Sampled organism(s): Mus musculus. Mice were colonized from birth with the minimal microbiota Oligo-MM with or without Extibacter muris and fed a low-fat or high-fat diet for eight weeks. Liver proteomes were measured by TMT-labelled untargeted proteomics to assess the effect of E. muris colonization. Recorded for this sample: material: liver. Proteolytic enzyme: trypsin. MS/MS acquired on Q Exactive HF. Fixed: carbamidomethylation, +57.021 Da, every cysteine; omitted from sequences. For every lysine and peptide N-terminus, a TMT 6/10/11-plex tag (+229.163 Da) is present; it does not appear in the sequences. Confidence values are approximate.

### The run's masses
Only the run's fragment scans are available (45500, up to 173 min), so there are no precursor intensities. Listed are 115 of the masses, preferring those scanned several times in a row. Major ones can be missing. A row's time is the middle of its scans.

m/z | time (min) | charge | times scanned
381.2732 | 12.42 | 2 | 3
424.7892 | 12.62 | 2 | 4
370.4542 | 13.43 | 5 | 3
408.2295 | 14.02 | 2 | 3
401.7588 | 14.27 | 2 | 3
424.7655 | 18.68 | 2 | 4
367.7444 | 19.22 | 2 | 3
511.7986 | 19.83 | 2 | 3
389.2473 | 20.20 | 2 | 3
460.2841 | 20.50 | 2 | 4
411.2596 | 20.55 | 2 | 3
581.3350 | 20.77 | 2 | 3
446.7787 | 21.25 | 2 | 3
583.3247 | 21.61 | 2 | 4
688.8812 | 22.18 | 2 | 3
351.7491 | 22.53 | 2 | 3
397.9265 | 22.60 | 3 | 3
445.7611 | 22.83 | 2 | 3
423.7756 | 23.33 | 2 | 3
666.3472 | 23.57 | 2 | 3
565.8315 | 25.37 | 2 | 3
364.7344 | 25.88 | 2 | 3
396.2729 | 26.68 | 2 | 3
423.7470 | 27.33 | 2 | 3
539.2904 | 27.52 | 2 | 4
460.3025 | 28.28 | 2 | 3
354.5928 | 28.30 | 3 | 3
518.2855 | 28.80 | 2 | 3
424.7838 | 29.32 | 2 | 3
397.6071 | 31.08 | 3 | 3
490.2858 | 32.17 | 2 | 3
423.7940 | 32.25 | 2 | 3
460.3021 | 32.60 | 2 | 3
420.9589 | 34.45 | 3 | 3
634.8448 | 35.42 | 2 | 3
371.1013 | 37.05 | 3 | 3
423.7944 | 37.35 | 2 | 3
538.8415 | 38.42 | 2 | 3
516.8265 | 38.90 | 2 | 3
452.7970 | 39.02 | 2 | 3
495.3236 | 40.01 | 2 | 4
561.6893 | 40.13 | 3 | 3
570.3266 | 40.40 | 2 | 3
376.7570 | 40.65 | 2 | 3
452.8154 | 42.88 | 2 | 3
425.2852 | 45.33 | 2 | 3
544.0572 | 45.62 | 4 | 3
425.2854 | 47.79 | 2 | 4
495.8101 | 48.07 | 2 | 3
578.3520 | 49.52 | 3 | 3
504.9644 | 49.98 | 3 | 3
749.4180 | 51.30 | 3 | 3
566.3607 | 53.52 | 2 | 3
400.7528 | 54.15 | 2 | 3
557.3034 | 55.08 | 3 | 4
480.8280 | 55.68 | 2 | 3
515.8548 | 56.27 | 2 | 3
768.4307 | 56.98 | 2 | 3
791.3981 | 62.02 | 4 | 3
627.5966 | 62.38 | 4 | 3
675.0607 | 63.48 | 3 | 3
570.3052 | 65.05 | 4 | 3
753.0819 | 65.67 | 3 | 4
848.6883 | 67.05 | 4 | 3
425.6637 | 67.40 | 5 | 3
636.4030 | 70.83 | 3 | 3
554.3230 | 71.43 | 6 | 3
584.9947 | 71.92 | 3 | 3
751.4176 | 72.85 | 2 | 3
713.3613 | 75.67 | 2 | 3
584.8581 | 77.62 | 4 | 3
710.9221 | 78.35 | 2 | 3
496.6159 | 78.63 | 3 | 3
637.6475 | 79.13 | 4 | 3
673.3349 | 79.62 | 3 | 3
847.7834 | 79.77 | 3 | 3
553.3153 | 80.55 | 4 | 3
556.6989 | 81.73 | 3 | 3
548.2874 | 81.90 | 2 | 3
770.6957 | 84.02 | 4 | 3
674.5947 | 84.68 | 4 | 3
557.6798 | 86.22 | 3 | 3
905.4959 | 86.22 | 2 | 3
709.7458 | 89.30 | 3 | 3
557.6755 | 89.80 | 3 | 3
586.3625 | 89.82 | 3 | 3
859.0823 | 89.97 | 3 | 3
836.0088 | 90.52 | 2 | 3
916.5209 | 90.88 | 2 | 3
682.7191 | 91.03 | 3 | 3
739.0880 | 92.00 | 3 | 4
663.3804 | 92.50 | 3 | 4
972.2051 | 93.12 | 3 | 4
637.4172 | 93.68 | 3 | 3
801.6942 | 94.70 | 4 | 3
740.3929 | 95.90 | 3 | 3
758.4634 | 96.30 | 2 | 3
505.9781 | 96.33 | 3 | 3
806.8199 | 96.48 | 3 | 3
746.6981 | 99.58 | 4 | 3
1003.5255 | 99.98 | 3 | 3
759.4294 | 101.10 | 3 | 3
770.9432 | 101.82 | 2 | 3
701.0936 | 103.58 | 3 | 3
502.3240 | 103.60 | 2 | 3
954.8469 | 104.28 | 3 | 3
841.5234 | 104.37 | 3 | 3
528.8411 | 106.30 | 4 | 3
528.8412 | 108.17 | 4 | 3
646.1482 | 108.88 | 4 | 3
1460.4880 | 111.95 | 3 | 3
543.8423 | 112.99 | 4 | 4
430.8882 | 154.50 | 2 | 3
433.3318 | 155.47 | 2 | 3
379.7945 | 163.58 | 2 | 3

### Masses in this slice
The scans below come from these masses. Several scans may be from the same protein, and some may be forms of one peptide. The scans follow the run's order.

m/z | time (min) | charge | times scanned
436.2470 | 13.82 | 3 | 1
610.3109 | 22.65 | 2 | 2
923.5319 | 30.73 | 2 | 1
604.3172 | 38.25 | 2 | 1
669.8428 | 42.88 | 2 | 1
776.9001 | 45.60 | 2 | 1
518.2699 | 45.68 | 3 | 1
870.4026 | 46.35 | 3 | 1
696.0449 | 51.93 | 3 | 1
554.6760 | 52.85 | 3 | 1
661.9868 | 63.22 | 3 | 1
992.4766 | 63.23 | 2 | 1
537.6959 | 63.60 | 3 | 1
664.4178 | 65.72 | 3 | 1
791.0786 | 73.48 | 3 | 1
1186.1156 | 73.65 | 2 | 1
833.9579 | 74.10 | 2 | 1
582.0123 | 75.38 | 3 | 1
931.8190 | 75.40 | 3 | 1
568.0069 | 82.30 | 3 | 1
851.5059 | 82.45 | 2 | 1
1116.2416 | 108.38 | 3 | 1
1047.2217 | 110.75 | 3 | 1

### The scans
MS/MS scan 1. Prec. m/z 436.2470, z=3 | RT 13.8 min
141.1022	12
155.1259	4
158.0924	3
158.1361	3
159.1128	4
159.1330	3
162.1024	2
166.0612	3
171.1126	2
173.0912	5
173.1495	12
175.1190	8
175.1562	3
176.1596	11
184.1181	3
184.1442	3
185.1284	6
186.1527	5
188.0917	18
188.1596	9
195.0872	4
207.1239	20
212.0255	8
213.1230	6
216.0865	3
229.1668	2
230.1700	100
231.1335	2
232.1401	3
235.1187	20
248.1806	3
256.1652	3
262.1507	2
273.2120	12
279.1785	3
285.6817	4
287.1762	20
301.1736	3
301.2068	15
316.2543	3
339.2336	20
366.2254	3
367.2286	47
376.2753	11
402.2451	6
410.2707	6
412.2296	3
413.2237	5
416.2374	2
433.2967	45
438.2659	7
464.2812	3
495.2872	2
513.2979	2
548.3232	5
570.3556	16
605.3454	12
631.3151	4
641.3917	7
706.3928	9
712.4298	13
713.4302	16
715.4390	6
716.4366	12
Match: HPHTGDGK
Chance of being right: 0.99
Also possible: nothing close
Source protein: Death-associated protein 1 (Dap, Q91XC8)
Assignments: whole tag = 230.17 | b1+ = 367.23 | y2+ = 433.30 | a1+ = 339.23 | y4+ = 605.35 | y1+ = 376.28 | y5+ = 706.39 | y3+ = 548.32 | y6-H2O++ = 413.22 | b1++ = 184.12 | b3++ = 301.17 | b2+ = 464.28

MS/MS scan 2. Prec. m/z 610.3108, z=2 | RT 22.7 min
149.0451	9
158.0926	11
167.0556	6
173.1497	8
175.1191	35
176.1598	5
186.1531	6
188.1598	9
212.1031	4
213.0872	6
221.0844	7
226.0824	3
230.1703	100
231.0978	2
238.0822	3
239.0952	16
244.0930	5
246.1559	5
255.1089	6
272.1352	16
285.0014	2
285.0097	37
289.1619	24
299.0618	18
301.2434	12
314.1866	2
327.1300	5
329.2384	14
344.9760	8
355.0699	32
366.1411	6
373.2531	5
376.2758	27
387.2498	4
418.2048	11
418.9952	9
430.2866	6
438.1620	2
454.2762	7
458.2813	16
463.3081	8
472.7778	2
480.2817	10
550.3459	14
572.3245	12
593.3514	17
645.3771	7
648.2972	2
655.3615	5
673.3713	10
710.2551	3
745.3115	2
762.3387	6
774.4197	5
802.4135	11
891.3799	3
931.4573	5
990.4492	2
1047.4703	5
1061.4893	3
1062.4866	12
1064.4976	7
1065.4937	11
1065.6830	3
Match: VENTEENR
Chance of being right: 0.99
Also possible: nothing close
Source protein: Fructose-bisphosphate aldolase B (Aldob, Q91Y97) (or a close relative)
Assignments: whole tag = 230.17 | y1+ = 175.12 | y2+ = 289.16 | b2+ = 458.28 | y2-NH3+ = 272.14 | b1+ = 329.24 | a1+ = 301.24 | b3+ = 572.32 | b5+ = 802.41 | y1-NH3+ = 158.09 | y3+ = 418.20 | b4+ = 673.37 | a4+ = 645.38 | y6+ = 762.34 | a2+ = 430.29 | a5+ = 774.42 | b4-H2O+ = 655.36 | b6+ = 931.46 | y7+ = 891.38 | y6-NH3+ = 745.31 | y5+ = 648.30

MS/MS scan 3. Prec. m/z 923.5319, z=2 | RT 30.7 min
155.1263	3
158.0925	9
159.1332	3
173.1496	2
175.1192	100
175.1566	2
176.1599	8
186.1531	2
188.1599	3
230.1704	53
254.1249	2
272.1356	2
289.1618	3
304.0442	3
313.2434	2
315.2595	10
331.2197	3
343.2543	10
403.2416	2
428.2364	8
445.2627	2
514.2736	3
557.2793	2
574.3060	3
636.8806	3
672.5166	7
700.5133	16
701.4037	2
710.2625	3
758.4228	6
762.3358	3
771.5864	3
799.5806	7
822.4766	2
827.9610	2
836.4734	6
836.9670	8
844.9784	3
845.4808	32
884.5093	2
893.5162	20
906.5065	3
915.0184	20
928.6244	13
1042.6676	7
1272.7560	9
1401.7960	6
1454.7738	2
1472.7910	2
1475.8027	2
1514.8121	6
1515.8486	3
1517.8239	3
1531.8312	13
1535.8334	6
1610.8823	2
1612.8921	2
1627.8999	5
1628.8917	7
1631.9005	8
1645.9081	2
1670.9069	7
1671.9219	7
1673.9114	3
Match: IKVENTEENRR
Chance of being right: 0.99
Also possible: nothing close
Source protein: Fructose-bisphosphate aldolase B (Aldob, Q91Y97)
Assignments: y1+ = 175.12 | whole tag = 230.17 | prec-NH3++ = 915.02 | b2+ = 700.51 | b4+ = 928.62 | a1+ = 315.26 | b1+ = 343.25 | y1-NH3+ = 158.09 | b7+ = 1272.76 | y3-NH3+ = 428.24 | a2+ = 672.52 | b5+ = 1042.67 | b3+ = 799.58 | b8+ = 1401.80 | b9++ = 758.42 | b10++ = 836.47 | y2+ = 331.22 | b7++ = 636.88 | y4+ = 574.31 | b9+ = 1515.85 | a3+ = 771.59 | b10-NH3++ = 827.96 | b8++ = 701.40 | y3+ = 445.26 | y4-NH3+ = 557.28

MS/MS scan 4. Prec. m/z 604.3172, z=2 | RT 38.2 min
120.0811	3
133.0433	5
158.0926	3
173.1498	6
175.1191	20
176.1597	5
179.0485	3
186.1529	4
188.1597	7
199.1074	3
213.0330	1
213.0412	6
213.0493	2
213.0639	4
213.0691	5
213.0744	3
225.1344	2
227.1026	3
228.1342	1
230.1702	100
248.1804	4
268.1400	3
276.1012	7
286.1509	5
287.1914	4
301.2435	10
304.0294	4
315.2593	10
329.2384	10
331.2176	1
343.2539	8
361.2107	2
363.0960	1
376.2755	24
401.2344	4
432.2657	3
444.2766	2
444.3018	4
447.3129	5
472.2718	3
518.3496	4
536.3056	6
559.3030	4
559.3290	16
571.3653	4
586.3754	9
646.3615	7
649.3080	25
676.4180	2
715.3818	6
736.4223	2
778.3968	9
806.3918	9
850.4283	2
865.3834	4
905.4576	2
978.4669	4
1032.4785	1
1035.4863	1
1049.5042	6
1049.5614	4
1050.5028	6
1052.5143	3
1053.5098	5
Match: LTDSCVQR
Chance of being right: 0.99
Also possible: nothing close
Source protein: Iron-sulfur cluster assembly 2 homolog, mitochondrial (Isca2, Q9DCB8)
Assignments: whole tag = 230.17 | y5+ = 649.31 | y1+ = 175.12 | b3+ = 559.33 | a1+ = 315.26 | b5+ = 806.39 | a5+ = 778.40 | b1+ = 343.25 | b4+ = 646.36 | y2-NH3+ = 286.15 | imm. C(cam) = 133.04 | y7+ = 865.38 | b2+ = 444.30 | y1-NH3+ = 158.09 | b6+ = 905.46 | int DSC = 363.10

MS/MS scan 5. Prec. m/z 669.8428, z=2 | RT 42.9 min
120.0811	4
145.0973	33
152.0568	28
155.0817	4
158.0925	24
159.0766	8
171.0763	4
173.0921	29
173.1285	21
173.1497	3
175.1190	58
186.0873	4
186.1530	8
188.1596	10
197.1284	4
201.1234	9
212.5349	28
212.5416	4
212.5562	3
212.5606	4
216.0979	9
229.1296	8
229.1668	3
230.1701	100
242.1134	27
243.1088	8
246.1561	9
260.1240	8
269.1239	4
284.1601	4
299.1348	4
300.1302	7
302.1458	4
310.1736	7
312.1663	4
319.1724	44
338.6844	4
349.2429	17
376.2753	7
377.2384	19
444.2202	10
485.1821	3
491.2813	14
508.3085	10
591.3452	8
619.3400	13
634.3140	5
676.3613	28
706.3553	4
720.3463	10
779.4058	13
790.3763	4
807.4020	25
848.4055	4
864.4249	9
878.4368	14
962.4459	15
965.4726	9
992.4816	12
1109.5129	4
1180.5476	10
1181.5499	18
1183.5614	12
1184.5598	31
Match: FNQGMANTAR
Chance of being right: 0.99
Also possible: nothing close
Source protein: Protein disulfide isomerase Creld2 (Creld2, Q9CYA0)
Assignments: whole tag = 230.17 | y1+ = 175.12 | b4+ = 676.36 | b5+ = 807.40 | y1-NH3+ = 158.09 | b1+ = 377.24 | a1+ = 349.24 | y9+ = 962.45 | b2+ = 491.28 | b6+ = 878.44 | b3+ = 619.34 | a5+ = 779.41 | b7+ = 992.48 | y4-NH3+ = 444.22 | y7+ = 720.35 | y2+ = 246.16 | a3+ = 591.35 | y2-NH3+ = 229.13 | int NQG = 300.13 | imm. F = 120.08 | b5-NH3+ = 790.38 | y8+ = 848.41

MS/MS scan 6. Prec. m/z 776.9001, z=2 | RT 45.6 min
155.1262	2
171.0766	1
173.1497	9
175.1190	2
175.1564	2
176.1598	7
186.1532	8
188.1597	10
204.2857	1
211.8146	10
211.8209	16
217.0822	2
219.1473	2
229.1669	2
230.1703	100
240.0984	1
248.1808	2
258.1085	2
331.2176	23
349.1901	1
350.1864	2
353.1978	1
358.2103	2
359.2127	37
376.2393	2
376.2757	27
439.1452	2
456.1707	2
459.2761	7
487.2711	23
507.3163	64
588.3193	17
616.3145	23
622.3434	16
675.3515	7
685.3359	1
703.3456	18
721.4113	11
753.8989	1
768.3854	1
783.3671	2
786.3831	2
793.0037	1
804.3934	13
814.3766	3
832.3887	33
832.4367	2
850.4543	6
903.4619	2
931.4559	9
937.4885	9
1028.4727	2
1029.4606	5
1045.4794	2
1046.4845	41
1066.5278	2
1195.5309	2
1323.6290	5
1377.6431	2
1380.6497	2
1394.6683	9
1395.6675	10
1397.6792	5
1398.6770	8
Match: EQESEVDMK
Chance of being right: 0.99
Also possible: nothing close
Source protein: NADH dehydrogenase [ubiquinone] iron-sulfur protein 8, mitochondrial (Ndufs8, Q8K3J1)
Assignments: whole tag = 230.17 | y2+ = 507.32 | b7+ = 1046.48 | b1+ = 359.21 | b5+ = 832.39 | y1+ = 376.28 | b3+ = 616.31 | a1+ = 331.22 | b2+ = 487.27 | b4+ = 703.35 | a3+ = 588.32 | y3+ = 622.34 | a5+ = 804.39 | y4+ = 721.41 | b6+ = 931.46 | y6+ = 937.49 | a4+ = 675.35 | a2+ = 459.28 | y5+ = 850.45 | b7-NH3+ = 1029.46 | b5-H2O+ = 814.38 | a6+ = 903.46 | int QE = 258.11 | b7-H2O+ = 1028.47 | int ES = 217.08 | y5-H2O+ = 832.44 | y7+ = 1066.53 | prec-NH3++ = 768.39 | b4-H2O+ = 685.34 | int QE-H2O = 240.10

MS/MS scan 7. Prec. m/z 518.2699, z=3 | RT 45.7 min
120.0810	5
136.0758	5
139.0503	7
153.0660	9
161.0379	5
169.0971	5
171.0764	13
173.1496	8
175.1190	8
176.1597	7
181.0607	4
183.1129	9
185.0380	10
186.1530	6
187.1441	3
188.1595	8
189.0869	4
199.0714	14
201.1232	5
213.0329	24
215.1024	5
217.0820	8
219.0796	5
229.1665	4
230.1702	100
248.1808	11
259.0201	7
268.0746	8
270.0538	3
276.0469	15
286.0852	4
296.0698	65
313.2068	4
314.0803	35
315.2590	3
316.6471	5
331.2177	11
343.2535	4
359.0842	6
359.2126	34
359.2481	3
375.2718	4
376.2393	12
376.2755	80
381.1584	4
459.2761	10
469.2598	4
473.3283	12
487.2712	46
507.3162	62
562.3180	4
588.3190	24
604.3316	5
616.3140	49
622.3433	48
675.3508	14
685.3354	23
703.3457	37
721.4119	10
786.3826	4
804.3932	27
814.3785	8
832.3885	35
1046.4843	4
Same neutral mass as scan 6, at another charge and at about the same time. The peaks in common include that scan's b3+, b4+, b5+, b7+, y1+, y2+, y3+ and y4+.
Match: EQESEVDMK
Chance of being right: 0.99
Also possible: nothing close
Source protein: NADH dehydrogenase [ubiquinone] iron-sulfur protein 8, mitochondrial (Ndufs8, Q8K3J1)
Assignments: whole tag = 230.17 | y1+ = 376.28 | y2+ = 507.32 | b3+ = 616.31 | y3+ = 622.34 | b2+ = 487.27 | b4+ = 703.35 | b5+ = 832.39 | b1+ = 359.21 | a5+ = 804.39 | a3+ = 588.32 | b4-H2O+ = 685.34 | a4+ = 675.35 | int ES-H2O = 199.07 | a1+ = 331.22 | a2+ = 459.28 | y4+ = 721.41 | b5-H2O+ = 814.38 | int ES = 217.08 | y3-H2O+ = 604.33 | int VD = 215.10 | b7+ = 1046.48 | int ES-CO = 189.09 | b2-H2O+ = 469.26 | y1-NH3+ = 359.25

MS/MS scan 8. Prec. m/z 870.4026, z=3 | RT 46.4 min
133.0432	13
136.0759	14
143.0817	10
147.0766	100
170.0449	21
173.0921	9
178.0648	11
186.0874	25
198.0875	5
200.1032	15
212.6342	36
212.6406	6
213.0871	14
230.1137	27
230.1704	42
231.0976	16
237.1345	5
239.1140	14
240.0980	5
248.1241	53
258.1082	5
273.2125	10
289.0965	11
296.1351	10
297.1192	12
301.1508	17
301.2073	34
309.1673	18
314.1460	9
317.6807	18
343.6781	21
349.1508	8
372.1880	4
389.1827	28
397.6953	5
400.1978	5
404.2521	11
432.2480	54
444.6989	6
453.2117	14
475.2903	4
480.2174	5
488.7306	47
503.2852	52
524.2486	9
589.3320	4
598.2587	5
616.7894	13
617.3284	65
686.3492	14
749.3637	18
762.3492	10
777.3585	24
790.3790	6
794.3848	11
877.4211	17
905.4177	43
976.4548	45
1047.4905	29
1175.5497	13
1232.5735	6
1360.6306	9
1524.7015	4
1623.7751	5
Match: AMANCQAAQGQYVHTGSSGAAATQ
Chance of being right: 0.99
Also possible: nothing close
Source protein: Fructose-bisphosphate aldolase B (Aldob, Q91Y97)
Assignments: y1+ = 147.08 | b4+ = 617.33 | b2+ = 432.25 | y2+ = 248.12 | b3+ = 503.29 | b7+ = 976.45 | b6+ = 905.42 | whole tag = 230.17 | b1+ = 301.21 | b8+ = 1047.49 | y2-H2O+ = 230.11 | int AN = 186.09 | b5+ = 777.36 | a5+ = 749.36 | a6+ = 877.42 | y3-H2O+ = 301.15 | y2-NH3+ = 231.10 | int QA = 200.10 | int HT = 239.11 | imm. Y = 136.08 | imm. C(cam) = 133.04 | b9+ = 1175.55 | int CQ = 289.10 | a2+ = 404.25 | int AA = 143.08 | int HTG = 296.14 | a1+ = 273.21 | int AT = 173.09 | int QGQ = 314.15 | b11+ = 1360.63 | int GQY = 349.15 | b10+ = 1232.57 | int VH = 237.13 | int YVH = 400.20 | a4+ = 589.33 | a3+ = 475.29 | y4-H2O+ = 372.19

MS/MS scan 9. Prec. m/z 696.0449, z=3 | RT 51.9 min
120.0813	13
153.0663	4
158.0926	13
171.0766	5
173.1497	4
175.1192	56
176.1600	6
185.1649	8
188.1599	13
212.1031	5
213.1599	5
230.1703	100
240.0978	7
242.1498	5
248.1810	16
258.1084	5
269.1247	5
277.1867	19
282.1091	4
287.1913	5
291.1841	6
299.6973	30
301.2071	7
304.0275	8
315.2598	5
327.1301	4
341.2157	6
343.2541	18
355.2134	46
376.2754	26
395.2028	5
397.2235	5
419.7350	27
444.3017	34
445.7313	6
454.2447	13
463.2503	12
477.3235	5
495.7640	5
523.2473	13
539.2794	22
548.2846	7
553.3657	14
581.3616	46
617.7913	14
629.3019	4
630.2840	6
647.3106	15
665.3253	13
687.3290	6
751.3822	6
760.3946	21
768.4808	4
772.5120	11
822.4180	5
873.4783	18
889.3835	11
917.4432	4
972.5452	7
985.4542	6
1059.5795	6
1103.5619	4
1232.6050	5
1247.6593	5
Match: ITHQESTSVLLQQSER picked at isotope +1
Chance of being right: 0.99
Also possible: nothing close
Source protein: Desmoglein-2 (Dsg2, O55111)
Assignments: whole tag = 230.17 | y1+ = 175.12 | b4++ = 355.21 | b3+ = 581.36 | b2+ = 444.30 | b5++ = 419.74 | y6+ = 760.39 | y7+ = 873.48 | b1+ = 343.25 | y5+ = 647.31 | a3+ = 553.37 | y1-NH3+ = 158.09 | b6-H2O++ = 454.24 | b6++ = 463.25 | int VL-CO = 185.16 | y8+ = 972.55 | b8-H2O++ = 548.28 | int QE-H2O = 240.10 | b3++ = 291.18 | y5-NH3+ = 630.28 | y9+ = 1059.58 | y11+ = 1247.66 | a1+ = 315.26 | int LQ = 242.15 | int VL = 213.16 | int QE = 258.11 | y5-H2O+ = 629.30

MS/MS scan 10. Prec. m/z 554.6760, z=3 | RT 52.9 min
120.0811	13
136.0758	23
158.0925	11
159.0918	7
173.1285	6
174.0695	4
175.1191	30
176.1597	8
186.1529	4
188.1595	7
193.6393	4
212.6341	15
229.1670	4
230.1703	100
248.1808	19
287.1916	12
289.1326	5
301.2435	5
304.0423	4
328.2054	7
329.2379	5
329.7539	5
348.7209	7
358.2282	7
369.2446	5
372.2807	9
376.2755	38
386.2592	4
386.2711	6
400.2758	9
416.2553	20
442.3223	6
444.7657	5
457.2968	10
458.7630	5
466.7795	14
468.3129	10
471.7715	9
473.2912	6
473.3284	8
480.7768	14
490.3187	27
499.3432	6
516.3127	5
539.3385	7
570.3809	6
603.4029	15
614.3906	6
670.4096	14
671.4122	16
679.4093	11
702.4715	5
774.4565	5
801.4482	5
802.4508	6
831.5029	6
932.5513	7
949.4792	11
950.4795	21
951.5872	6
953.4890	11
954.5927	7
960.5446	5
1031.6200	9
Match: RVPGGYTVINK
Chance of being right: 0.99
Also possible: nothing close
Source protein: Homogentisate 1,2-dioxygenase (Hgd, O09173)
Assignments: whole tag = 230.17 | y1+ = 376.28 | y2+ = 490.32 | imm. Y = 136.08 | y3+ = 603.40 | b7++ = 480.78 | b5-NH3+ = 679.41 | b2-NH3+ = 468.31 | b7-H2O++ = 471.77 | a7+ = 932.55 | b5++ = 348.72 | prec++ = 831.50 | b1+ = 386.27 | y2-NH3+ = 473.29 | b7+ = 960.54 | y4+ = 702.47 | b1++ = 193.64

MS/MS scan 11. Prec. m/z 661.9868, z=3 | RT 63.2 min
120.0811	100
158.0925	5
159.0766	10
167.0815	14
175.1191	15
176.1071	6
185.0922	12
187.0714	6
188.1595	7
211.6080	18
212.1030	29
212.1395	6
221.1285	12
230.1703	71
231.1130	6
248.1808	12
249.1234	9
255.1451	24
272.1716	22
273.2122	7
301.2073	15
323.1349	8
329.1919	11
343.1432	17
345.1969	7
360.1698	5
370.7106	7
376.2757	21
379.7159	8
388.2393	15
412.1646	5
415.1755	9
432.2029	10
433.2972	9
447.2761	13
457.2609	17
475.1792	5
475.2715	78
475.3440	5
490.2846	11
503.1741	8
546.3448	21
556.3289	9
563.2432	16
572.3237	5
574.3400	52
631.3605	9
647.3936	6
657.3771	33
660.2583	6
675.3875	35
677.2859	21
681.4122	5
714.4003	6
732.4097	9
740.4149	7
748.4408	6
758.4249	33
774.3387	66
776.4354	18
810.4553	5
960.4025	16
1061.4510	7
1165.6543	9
Match: ASSVTTFTGEPNMCPR
Chance of being right: 0.99
Also possible: nothing close
Source protein: Cysteine-rich protein 2 (Crip2, Q9DCT8)
Assignments: imm. F = 120.08 | b3+ = 475.27 | whole tag = 230.17 | y6+ = 774.34 | b4+ = 574.34 | b5+ = 675.39 | b5-H2O+ = 657.38 | b6-H2O+ = 758.42 | int PN = 212.10 | y2-NH3+ = 255.15 | y2+ = 272.17 | y5+ = 677.29 | a4+ = 546.34 | b6+ = 776.44 | int PNM = 343.14 | b3-H2O+ = 457.26 | y4+ = 563.24 | y8+ = 960.40 | b1+ = 301.21 | y1+ = 175.12 | b2+ = 388.24 | a3+ = 447.28 | int TF-CO = 221.13 | y3+ = 432.20 | int TG = 159.08 | y3-NH3+ = 415.18 | b4-H2O+ = 556.33 | int TF = 249.12 | int PNMC = 503.17 | y9+ = 1061.45 | a1+ = 273.21 | y5-NH3+ = 660.26 | a6+ = 748.44 | a5+ = 647.39 | int TF-H2O = 231.11 | int GE = 187.07 | y1-NH3+ = 158.09

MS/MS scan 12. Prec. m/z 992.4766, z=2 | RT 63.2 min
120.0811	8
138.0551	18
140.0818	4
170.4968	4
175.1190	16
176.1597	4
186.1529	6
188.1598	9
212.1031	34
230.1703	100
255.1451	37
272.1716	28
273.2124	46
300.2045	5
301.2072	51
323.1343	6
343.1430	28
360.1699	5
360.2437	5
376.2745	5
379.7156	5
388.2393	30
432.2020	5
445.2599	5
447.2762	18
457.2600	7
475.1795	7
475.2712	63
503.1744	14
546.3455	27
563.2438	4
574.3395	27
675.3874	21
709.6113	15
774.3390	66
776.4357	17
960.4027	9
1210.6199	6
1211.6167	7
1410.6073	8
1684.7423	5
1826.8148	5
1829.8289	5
Same neutral mass as scan 11, at another charge and at about the same time. Shared peaks include that scan's b5+, b6+, y1+, y2+, y3+, y4+, y6+ and y8+.
Match: ASSVTTFTGEPNMCPR
Chance of being right: 0.99
Also possible: nothing close
Source protein: Cysteine-rich protein 2 (Crip2, Q9DCT8)
Assignments: whole tag = 230.17 | y6+ = 774.34 | b3+ = 475.27 | b1+ = 301.21 | a1+ = 273.21 | y2-NH3+ = 255.15 | int PN = 212.10 | b2+ = 388.24 | y2+ = 272.17 | int PNM = 343.14 | a4+ = 546.35 | b4+ = 574.34 | b5+ = 675.39 | a3+ = 447.28 | b6+ = 776.44 | y1+ = 175.12 | int PNMC = 503.17 | y8+ = 960.40 | y12+ = 1410.61 | imm. F = 120.08 | b3-H2O+ = 457.26 | b10+ isotope = 1211.62 | b10+ = 1210.62 | y3+ = 432.20 | a2+ = 360.24 | y4+ = 563.24

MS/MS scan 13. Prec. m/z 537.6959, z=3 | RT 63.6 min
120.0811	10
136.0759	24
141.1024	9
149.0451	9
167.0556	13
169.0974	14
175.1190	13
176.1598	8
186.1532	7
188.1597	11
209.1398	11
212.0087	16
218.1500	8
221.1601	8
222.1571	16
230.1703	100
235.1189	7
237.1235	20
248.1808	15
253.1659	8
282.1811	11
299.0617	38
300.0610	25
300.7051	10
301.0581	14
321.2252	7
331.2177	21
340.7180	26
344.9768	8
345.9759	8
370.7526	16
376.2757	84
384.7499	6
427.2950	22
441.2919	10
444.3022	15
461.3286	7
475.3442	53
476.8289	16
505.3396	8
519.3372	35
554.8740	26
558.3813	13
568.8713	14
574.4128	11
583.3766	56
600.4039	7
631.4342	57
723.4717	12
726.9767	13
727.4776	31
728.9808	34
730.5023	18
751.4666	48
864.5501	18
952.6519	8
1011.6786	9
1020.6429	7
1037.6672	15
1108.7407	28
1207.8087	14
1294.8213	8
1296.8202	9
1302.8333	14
Match: TLRPALVGVVK
Chance of being right: 0.99
Also possible: nothing close
Source protein: GrpE protein homolog 1, mitochondrial (Grpel1, Q99LP6)
Assignments: whole tag = 230.17 | y1+ = 376.28 | y4+ = 631.43 | b3-NH3+ = 583.38 | y2+ = 475.34 | b5-NH3+ = 751.47 | b8++ = 519.34 | b4-NH3++ = 340.72 | b1+ = 331.22 | y5+ = 730.50 | b6-NH3+ = 864.55 | b8+ = 1037.67 | b2+ = 444.30 | int PA = 169.10 | b9++ = 568.87 | int PAL = 282.18 | y3+ = 574.41 | b3++ = 300.71 | b6++ = 441.29 | int PA-CO = 141.10 | y8+ = 1011.68 | b3+ = 600.40 | b8-NH3+ = 1020.64 | b5++ = 384.75

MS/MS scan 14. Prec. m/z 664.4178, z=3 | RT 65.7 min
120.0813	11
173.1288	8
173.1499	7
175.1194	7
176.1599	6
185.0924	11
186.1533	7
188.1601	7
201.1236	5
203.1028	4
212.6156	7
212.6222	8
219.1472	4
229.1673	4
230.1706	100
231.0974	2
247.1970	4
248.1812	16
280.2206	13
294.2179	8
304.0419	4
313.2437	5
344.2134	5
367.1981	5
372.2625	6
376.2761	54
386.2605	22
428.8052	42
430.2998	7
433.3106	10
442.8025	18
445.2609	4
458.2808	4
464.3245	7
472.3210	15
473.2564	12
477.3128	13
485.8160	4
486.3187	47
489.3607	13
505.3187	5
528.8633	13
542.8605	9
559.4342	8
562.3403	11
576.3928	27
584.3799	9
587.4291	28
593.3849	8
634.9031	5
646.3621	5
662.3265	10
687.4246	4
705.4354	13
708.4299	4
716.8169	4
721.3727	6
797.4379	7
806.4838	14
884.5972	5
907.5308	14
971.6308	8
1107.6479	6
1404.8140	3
Match: KPSISITTESLK
Chance of being right: 0.99
Also possible: nothing close
Source protein: Apoptotic chromatin condensation inducer in the nucleus (Acin1, Q9JIX8)
Assignments: whole tag = 230.17 | y1+ = 376.28 | b5++ = 486.32 | b1+ = 587.43 | y3+ = 576.39 | b3++ = 386.26 | b4++ = 442.80 | y5+ = 806.48 | y6+ = 907.53 | y4+ = 705.44 | y2+ = 489.36 | b5-H2O++ = 477.31 | int PS = 185.09 | b7-H2O++ = 584.38 | b6++ = 542.86 | b5+ = 971.63 | b1++ = 294.22 | b7++ = 593.38 | int SI-CO = 173.13 | a1+ = 559.43 | y8+ = 1107.65 | int SI = 201.12 | y4-H2O++ = 344.21 | b4+ = 884.60 | b8-H2O++ = 634.90 | y4-H2O+ = 687.42 | b9++ = 708.43 | int TT = 203.10 | y6-H2O++ = 445.26 | y11+ = 1404.81 | int TE = 231.10

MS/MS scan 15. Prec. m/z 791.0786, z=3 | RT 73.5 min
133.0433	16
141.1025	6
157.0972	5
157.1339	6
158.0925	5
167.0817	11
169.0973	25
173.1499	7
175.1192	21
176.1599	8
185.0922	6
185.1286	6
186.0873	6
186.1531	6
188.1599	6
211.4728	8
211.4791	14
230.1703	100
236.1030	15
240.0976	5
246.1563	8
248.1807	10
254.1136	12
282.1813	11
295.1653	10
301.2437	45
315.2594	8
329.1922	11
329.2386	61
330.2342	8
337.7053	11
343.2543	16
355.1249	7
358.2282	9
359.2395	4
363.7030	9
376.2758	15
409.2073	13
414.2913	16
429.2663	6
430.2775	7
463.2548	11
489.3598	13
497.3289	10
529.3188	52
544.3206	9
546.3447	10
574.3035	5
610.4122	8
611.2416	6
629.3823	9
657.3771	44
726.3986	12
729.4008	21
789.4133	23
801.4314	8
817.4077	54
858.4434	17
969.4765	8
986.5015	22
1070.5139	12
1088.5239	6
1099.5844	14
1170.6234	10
Match: IADQCPSSLAIQENANALAR
Chance of being right: 0.99
Also possible: nothing close
Source protein: Fructose-bisphosphate aldolase B (Aldob, Q91Y97)
Assignments: whole tag = 230.17 | b5+ = 817.41 | b3+ = 529.32 | b4+ = 657.38 | a5+ = 789.41 | y9+ = 986.50 | y1+ = 175.12 | y7+ = 729.40 | y8+ = 858.44 | imm. C(cam) = 133.04 | b1+ = 343.25 | b2+ = 414.29 | y10+ = 1099.58 | b8-H2O+ = 1070.51 | y11+ = 1170.62 | y5+ = 544.32 | a4+ = 629.38 | y2+ = 246.16 | a1+ = 315.26 | y9-NH3+ = 969.48 | y4+ = 430.28 | b8+ = 1088.52 | y1-NH3+ = 158.09 | y3+ = 359.24

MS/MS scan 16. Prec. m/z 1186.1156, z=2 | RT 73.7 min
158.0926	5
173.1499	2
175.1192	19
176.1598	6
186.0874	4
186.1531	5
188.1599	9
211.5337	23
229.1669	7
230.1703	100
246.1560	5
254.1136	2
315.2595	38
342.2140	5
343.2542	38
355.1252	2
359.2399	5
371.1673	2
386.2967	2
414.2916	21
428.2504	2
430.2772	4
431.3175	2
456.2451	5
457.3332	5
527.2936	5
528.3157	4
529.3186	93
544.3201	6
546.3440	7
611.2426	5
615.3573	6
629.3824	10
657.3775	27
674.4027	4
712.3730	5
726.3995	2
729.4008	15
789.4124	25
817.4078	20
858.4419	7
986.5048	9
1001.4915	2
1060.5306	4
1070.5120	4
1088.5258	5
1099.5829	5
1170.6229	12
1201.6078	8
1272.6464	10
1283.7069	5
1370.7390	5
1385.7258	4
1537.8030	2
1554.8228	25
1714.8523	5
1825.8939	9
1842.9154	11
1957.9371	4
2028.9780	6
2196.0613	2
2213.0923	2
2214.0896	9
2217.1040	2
Same neutral mass as scan 15, in a different charge state and at about the same time. Recurring here: that scan's y3+, y4+, y5+, y7+, y8+, y9+, y10+ and y11+.
Match: IADQCPSSLAIQENANALAR
Chance of being right: 0.99
Also possible: nothing close
Source protein: Fructose-bisphosphate aldolase B (Aldob, Q91Y97)
Assignments: whole tag = 230.17 | b3+ = 529.32 | a1+ = 315.26 | b1+ = 343.25 | b4+ = 657.38 | y15+ = 1554.82 | a5+ = 789.41 | b2+ = 414.29 | b5+ = 817.41 | y1+ = 175.12 | y7+ = 729.40 | y11+ = 1170.62 | y17+ = 1842.92 | a4+ = 629.38 | b10+ = 1272.65 | y17-NH3+ = 1825.89 | y9+ = 986.50 | b9+ = 1201.61 | y8+ = 858.44 | y5+ = 544.32 | y6+ = 615.36 | y19+ = 2028.98 | b8+ = 1088.53 | y5-NH3+ = 527.29 | y2+ = 246.16 | int PSSLA = 456.25 | y16+ = 1714.85 | y7-NH3+ = 712.37 | y10+ = 1099.58 | y12+ = 1283.71 | y3-NH3+ = 342.21 | y1-NH3+ = 158.09 | y13+ = 1370.74 | y3+ = 359.24 | y4+ = 430.28 | b8-H2O+ = 1070.51 | a8+ = 1060.53 | y18+ = 1957.94 | int NA = 186.09 | b11+ = 1385.73 | a2+ = 386.30 | int NANA = 371.17 | y15-NH3+ = 1537.80 | b7+ = 1001.49

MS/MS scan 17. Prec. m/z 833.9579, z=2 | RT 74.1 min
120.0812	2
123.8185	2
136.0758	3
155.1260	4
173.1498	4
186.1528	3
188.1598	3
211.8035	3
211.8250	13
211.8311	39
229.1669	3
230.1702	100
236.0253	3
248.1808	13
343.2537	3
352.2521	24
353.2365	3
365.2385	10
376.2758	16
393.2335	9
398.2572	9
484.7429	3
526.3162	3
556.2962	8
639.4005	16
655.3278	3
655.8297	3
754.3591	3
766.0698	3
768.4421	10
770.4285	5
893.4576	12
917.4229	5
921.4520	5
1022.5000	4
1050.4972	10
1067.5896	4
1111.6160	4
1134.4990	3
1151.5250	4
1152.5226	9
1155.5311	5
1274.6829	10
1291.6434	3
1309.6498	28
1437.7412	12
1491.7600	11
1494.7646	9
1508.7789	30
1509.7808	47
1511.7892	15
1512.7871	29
Match: YYTLEEIQK, carrying a sodium ion in place of a proton (+21.982 Da) at an undetermined site
Chance of being right: 0.40
Also possible: another sequence or form (0.60)
Source protein: Cytochrome b5 (Cyb5a, P56395), if the peptide is right
Assignments: whole tag = 230.17 | y1+ = 376.28 | a5+ = 893.46 | b6+ = 1050.50 | a1+ = 365.24 | y8+ = 1274.68 | b1+ = 393.23 | b2+ = 556.30 | b4+ = 770.43 | b5+ = 921.45 | a6+ = 1022.50 | y7+ = 1111.62 | imm. Y = 136.08 | b8+ = 1291.64

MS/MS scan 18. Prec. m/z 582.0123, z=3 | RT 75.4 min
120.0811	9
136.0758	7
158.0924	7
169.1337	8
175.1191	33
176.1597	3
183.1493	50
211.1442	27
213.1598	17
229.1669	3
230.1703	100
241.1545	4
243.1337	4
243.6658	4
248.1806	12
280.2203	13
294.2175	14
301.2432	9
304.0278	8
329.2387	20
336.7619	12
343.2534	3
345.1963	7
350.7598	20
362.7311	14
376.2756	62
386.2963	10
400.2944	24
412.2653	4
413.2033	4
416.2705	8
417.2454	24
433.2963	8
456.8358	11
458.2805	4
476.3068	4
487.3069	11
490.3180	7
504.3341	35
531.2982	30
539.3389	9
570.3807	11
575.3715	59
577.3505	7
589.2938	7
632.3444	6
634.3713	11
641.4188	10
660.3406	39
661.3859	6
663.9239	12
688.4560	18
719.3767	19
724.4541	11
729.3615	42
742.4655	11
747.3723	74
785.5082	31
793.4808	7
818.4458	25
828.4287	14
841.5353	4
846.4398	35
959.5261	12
Match: VSDESVLPLAQK
Chance of being right: 0.99
Also possible: nothing close
Source protein: Apoptotic chromatin condensation inducer in the nucleus (Acin1, Q9JIX8)
Assignments: whole tag = 230.17 | b5+ = 747.37 | y1+ = 376.28 | y3+ = 575.37 | int LP-CO = 183.15 | b5-H2O+ = 729.36 | b4+ = 660.34 | b6+ = 846.44 | y2+ = 504.33 | y5+ = 785.51 | b3+ = 531.30 | int LP = 211.14 | a6+ = 818.45 | b1+ = 329.24 | a5+ = 719.38 | y4+ = 688.46 | int VL = 213.16 | b6-H2O+ = 828.43 | b7+ = 959.53 | y2-NH3+ = 487.31 | a1+ = 301.24 | b2+ = 416.27 | a4+ = 632.34

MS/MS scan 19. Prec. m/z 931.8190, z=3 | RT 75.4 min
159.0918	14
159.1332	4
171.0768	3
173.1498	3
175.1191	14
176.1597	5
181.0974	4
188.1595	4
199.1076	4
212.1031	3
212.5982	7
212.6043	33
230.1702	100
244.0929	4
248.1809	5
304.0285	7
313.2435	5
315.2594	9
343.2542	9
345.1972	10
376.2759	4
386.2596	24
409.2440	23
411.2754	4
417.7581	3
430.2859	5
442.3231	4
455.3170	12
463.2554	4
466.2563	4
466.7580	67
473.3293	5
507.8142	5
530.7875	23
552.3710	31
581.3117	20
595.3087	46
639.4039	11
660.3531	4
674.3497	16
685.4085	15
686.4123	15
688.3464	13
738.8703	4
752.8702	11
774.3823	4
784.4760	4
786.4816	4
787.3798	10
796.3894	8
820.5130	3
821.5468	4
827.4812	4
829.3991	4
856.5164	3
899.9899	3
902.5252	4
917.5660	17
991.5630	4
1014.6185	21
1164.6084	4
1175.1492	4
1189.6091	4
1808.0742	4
Match: DKDDQEWESTSPPKPTVF
Chance of being right: 0.99
Also possible: nothing close
Source protein: Death-associated protein 1 (Dap, Q91XC8)
Assignments: whole tag = 230.17 | b4++ = 466.76 | b6++ = 595.31 | int PPK = 552.37 | b5++ = 530.79 | b3++ = 409.24 | y7+ = 1014.62 | y6+ = 917.57 | imm. W = 159.09 | b7++ = 688.35 | b8++ = 752.87 | int SPPK = 639.40 | b1+ = 345.20 | b9-H2O++ = 787.38 | b9++ = 796.39 | y7++ = 507.81 | y4+ = 463.26 | b6+ = 1189.61 | y5+ = 820.51

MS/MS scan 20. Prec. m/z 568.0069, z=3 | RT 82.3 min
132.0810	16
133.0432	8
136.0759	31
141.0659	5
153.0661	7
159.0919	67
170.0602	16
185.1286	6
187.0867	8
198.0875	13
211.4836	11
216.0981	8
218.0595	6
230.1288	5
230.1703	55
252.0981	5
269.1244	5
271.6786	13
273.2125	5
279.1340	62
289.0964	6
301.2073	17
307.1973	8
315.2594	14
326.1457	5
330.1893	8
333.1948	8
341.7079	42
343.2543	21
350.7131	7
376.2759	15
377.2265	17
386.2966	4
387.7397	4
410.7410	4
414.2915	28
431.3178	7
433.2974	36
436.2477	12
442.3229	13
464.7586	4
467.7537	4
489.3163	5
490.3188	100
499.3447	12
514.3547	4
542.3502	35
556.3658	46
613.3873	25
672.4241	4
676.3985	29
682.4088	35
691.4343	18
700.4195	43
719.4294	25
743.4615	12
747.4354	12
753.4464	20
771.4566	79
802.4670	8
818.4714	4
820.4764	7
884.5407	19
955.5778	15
Match: ALQASALAAWGGK
Chance of being right: 0.99
Also possible: nothing close
Source protein: Fructose-bisphosphate aldolase B (Aldob, Q91Y97)
Assignments: y3+ = 490.32 | b6+ = 771.46 | imm. W = 159.09 | whole tag = 230.17 | b5+ = 700.42 | y2+ = 433.30 | b3+ = 542.35 | b5-H2O+ = 682.41 | y4+ = 676.40 | b2+ = 414.29 | b4+ = 613.39 | b6-H2O+ = 753.45 | b7+ = 884.54 | b1+ = 301.21 | y1+ = 376.28 | b8+ = 955.58 | y5+ = 747.44 | a6+ = 743.46 | y4-NH3++ = 330.19 | int AL = 185.13 | a1+ = 273.21 | y6+ = 818.47 | a2+ = 386.30 | a3+ = 514.35 | a5+ = 672.42

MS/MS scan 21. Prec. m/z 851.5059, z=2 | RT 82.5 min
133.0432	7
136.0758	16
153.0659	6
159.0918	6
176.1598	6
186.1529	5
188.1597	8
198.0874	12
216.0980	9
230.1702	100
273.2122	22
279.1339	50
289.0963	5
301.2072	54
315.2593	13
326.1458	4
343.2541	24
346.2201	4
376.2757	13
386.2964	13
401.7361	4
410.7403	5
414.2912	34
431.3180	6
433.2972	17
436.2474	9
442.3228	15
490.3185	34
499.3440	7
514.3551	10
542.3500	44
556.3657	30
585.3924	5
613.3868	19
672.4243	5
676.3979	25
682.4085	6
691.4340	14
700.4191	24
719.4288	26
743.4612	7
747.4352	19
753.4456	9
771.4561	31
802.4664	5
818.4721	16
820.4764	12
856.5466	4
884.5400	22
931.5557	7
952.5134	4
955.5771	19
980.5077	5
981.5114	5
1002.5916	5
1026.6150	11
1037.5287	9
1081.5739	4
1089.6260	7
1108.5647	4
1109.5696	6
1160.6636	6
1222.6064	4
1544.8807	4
Same neutral mass as scan 20, in a different charge state and at about the same time. Recurring here: that scan's b7+, b8+, y1+, y2+, y3+, y4+, y5+ and y6+.
Match: ALQASALAAWGGK
Chance of being right: 0.99
Also possible: nothing close
Source protein: Fructose-bisphosphate aldolase B (Aldob, Q91Y97)
Assignments: whole tag = 230.17 | b1+ = 301.21 | b3+ = 542.35 | y3+ = 490.32 | b2+ = 414.29 | b6+ = 771.46 | y4+ = 676.40 | b5+ = 700.42 | a1+ = 273.21 | b7+ = 884.54 | b4+ = 613.39 | b8+ = 955.58 | y5+ = 747.44 | y2+ = 433.30 | y6+ = 818.47 | y1+ = 376.28 | a2+ = 386.30 | b9+ = 1026.62 | a3+ = 514.36 | b6-H2O+ = 753.45 | a6+ = 743.46 | y7+ = 931.56 | y9+ = 1089.63 | imm. W = 159.09 | b5-H2O+ = 682.41 | y10+ = 1160.66 | a5+ = 672.42 | a4+ = 585.39 | y8+ = 1002.59 | a7+ = 856.55

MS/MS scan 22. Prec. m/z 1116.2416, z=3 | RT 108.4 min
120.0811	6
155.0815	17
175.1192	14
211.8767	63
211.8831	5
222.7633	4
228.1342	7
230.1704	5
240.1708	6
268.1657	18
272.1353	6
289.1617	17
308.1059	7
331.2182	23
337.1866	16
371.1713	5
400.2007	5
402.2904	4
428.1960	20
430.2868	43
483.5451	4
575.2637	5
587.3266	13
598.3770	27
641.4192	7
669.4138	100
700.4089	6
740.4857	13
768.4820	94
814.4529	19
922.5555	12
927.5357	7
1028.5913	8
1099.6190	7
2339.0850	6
Match: TVPAAVPGICFLSGGMSEEDATLNLNAINR
Chance of being right: 0.90
Also possible: nothing close
Source protein: Fructose-bisphosphate aldolase B (Aldob, Q91Y97)
Assignments: b5+ = 669.41 | b6+ = 768.48 | b2+ = 430.29 | b4+ = 598.38 | b1+ = 331.22 | int PGIC = 428.20 | y7+ = 814.45 | int VPA = 268.17 | int PG = 155.08 | y2+ = 289.16 | y1+ = 175.12 | a6+ = 740.49 | y5+ = 587.33 | b8+ = 922.56 | y9+ = 1028.59 | int LN = 228.13 | y10+ = 1099.62 | a5+ = 641.42 | int CF = 308.11 | y8+ = 927.54 | imm. F = 120.08 | y2-NH3+ = 272.14 | y6+ = 700.41 | int PGICF = 575.26 | whole tag = 230.17 | a2+ = 402.29

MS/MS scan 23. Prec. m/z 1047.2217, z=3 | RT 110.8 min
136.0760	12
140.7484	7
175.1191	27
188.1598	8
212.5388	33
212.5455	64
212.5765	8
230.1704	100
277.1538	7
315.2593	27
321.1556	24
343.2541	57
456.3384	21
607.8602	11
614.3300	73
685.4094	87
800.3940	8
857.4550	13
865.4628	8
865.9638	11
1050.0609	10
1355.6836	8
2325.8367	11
Match: LLNN[+0.9840]GDKWEAEIAANIQADYLYR
Chance of being right: 0.85
Also possible: another sequence or form (0.15)
Source protein: NADH dehydrogenase [ubiquinone] iron-sulfur protein 8, mitochondrial (Ndufs8, Q8K3J1)
Assignments: whole tag = 230.17 | b4+ = 685.41 | y4+ = 614.33 | b1+ = 343.25 | y1+ = 175.12 | a1+ = 315.26 | y2-NH3+ = 321.16 | b2+ = 456.34 | b6+ = 857.46 | imm. Y = 136.08 | b11++ isotope = 865.96 | b7++ = 607.86 | b15++ = 1050.06 | y6+ = 800.39 | b11++ = 865.46 | int YL = 277.15

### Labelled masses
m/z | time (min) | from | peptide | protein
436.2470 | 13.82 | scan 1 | HPHTGDGK | Dap
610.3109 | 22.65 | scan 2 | VENTEENR | Aldob (or a close relative)
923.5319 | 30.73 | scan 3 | IKVENTEENRR | Aldob
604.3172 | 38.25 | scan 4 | LTDSCVQR | Isca2
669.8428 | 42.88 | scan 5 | FNQGMANTAR | Creld2
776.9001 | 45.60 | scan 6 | EQESEVDMK | Ndufs8
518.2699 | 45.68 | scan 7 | EQESEVDMK | Ndufs8
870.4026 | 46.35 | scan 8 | AMANCQAAQGQYVHTGSSGAAATQ | Aldob
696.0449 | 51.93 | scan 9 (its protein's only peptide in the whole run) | ITHQESTSVLLQQSER picked at isotope +1 | Dsg2 (rests on one peptide)
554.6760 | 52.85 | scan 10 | RVPGGYTVINK | Hgd
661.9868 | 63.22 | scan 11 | ASSVTTFTGEPNMCPR | Crip2
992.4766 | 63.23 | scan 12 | ASSVTTFTGEPNMCPR | Crip2
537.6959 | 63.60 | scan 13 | TLRPALVGVVK | Grpel1
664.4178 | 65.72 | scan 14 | KPSISITTESLK | Acin1
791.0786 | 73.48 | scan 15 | IADQCPSSLAIQENANALAR | Aldob
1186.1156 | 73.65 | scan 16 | IADQCPSSLAIQENANALAR | Aldob
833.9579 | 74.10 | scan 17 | YYTLEEIQK with a sodium ion in place of a proton (+21.982 Da) (unlocalised) (only a guess) | Cyb5a, if the peptide is right
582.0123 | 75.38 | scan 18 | VSDESVLPLAQK | Acin1
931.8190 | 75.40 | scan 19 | DKDDQEWESTSPPKPTVF | Dap
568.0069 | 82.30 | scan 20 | ALQASALAAWGGK | Aldob
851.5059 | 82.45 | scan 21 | ALQASALAAWGGK | Aldob
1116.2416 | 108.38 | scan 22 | TVPAAVPGICFLSGGMSEEDATLNLNAINR | Aldob
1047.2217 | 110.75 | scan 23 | LLNN[+0.9840]GDKWEAEIAANIQADYLYR | Ndufs8

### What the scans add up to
- Scans 1 and 19: 2 peptides of Death-associated protein 1 (Dap, Q91XC8). These scans cover residues 30-37 and 41-58 of its 102 residues.
- Scans 2, 3, 8, 15, 16, 20, 21 and 22: 6 peptides of Fructose-bisphosphate aldolase B (Aldob, Q91Y97). These scans cover residues 47-57, 154-173, 260-289, 305-317 and 332-355 of its 364 residues. 1 of the peptides could also come from a close relative.
- Scans 6, 7 and 23: 2 peptides of NADH dehydrogenase [ubiquinone] iron-sulfur protein 8, mitochondrial (Ndufs8, Q8K3J1). These scans cover residues 43-51 and 190-212 of its 212 residues.
- Scans 14 and 18: 2 peptides of Apoptotic chromatin condensation inducer in the nucleus (Acin1, Q9JIX8). These scans cover residues 496-507 and 861-872 of its 1338 residues.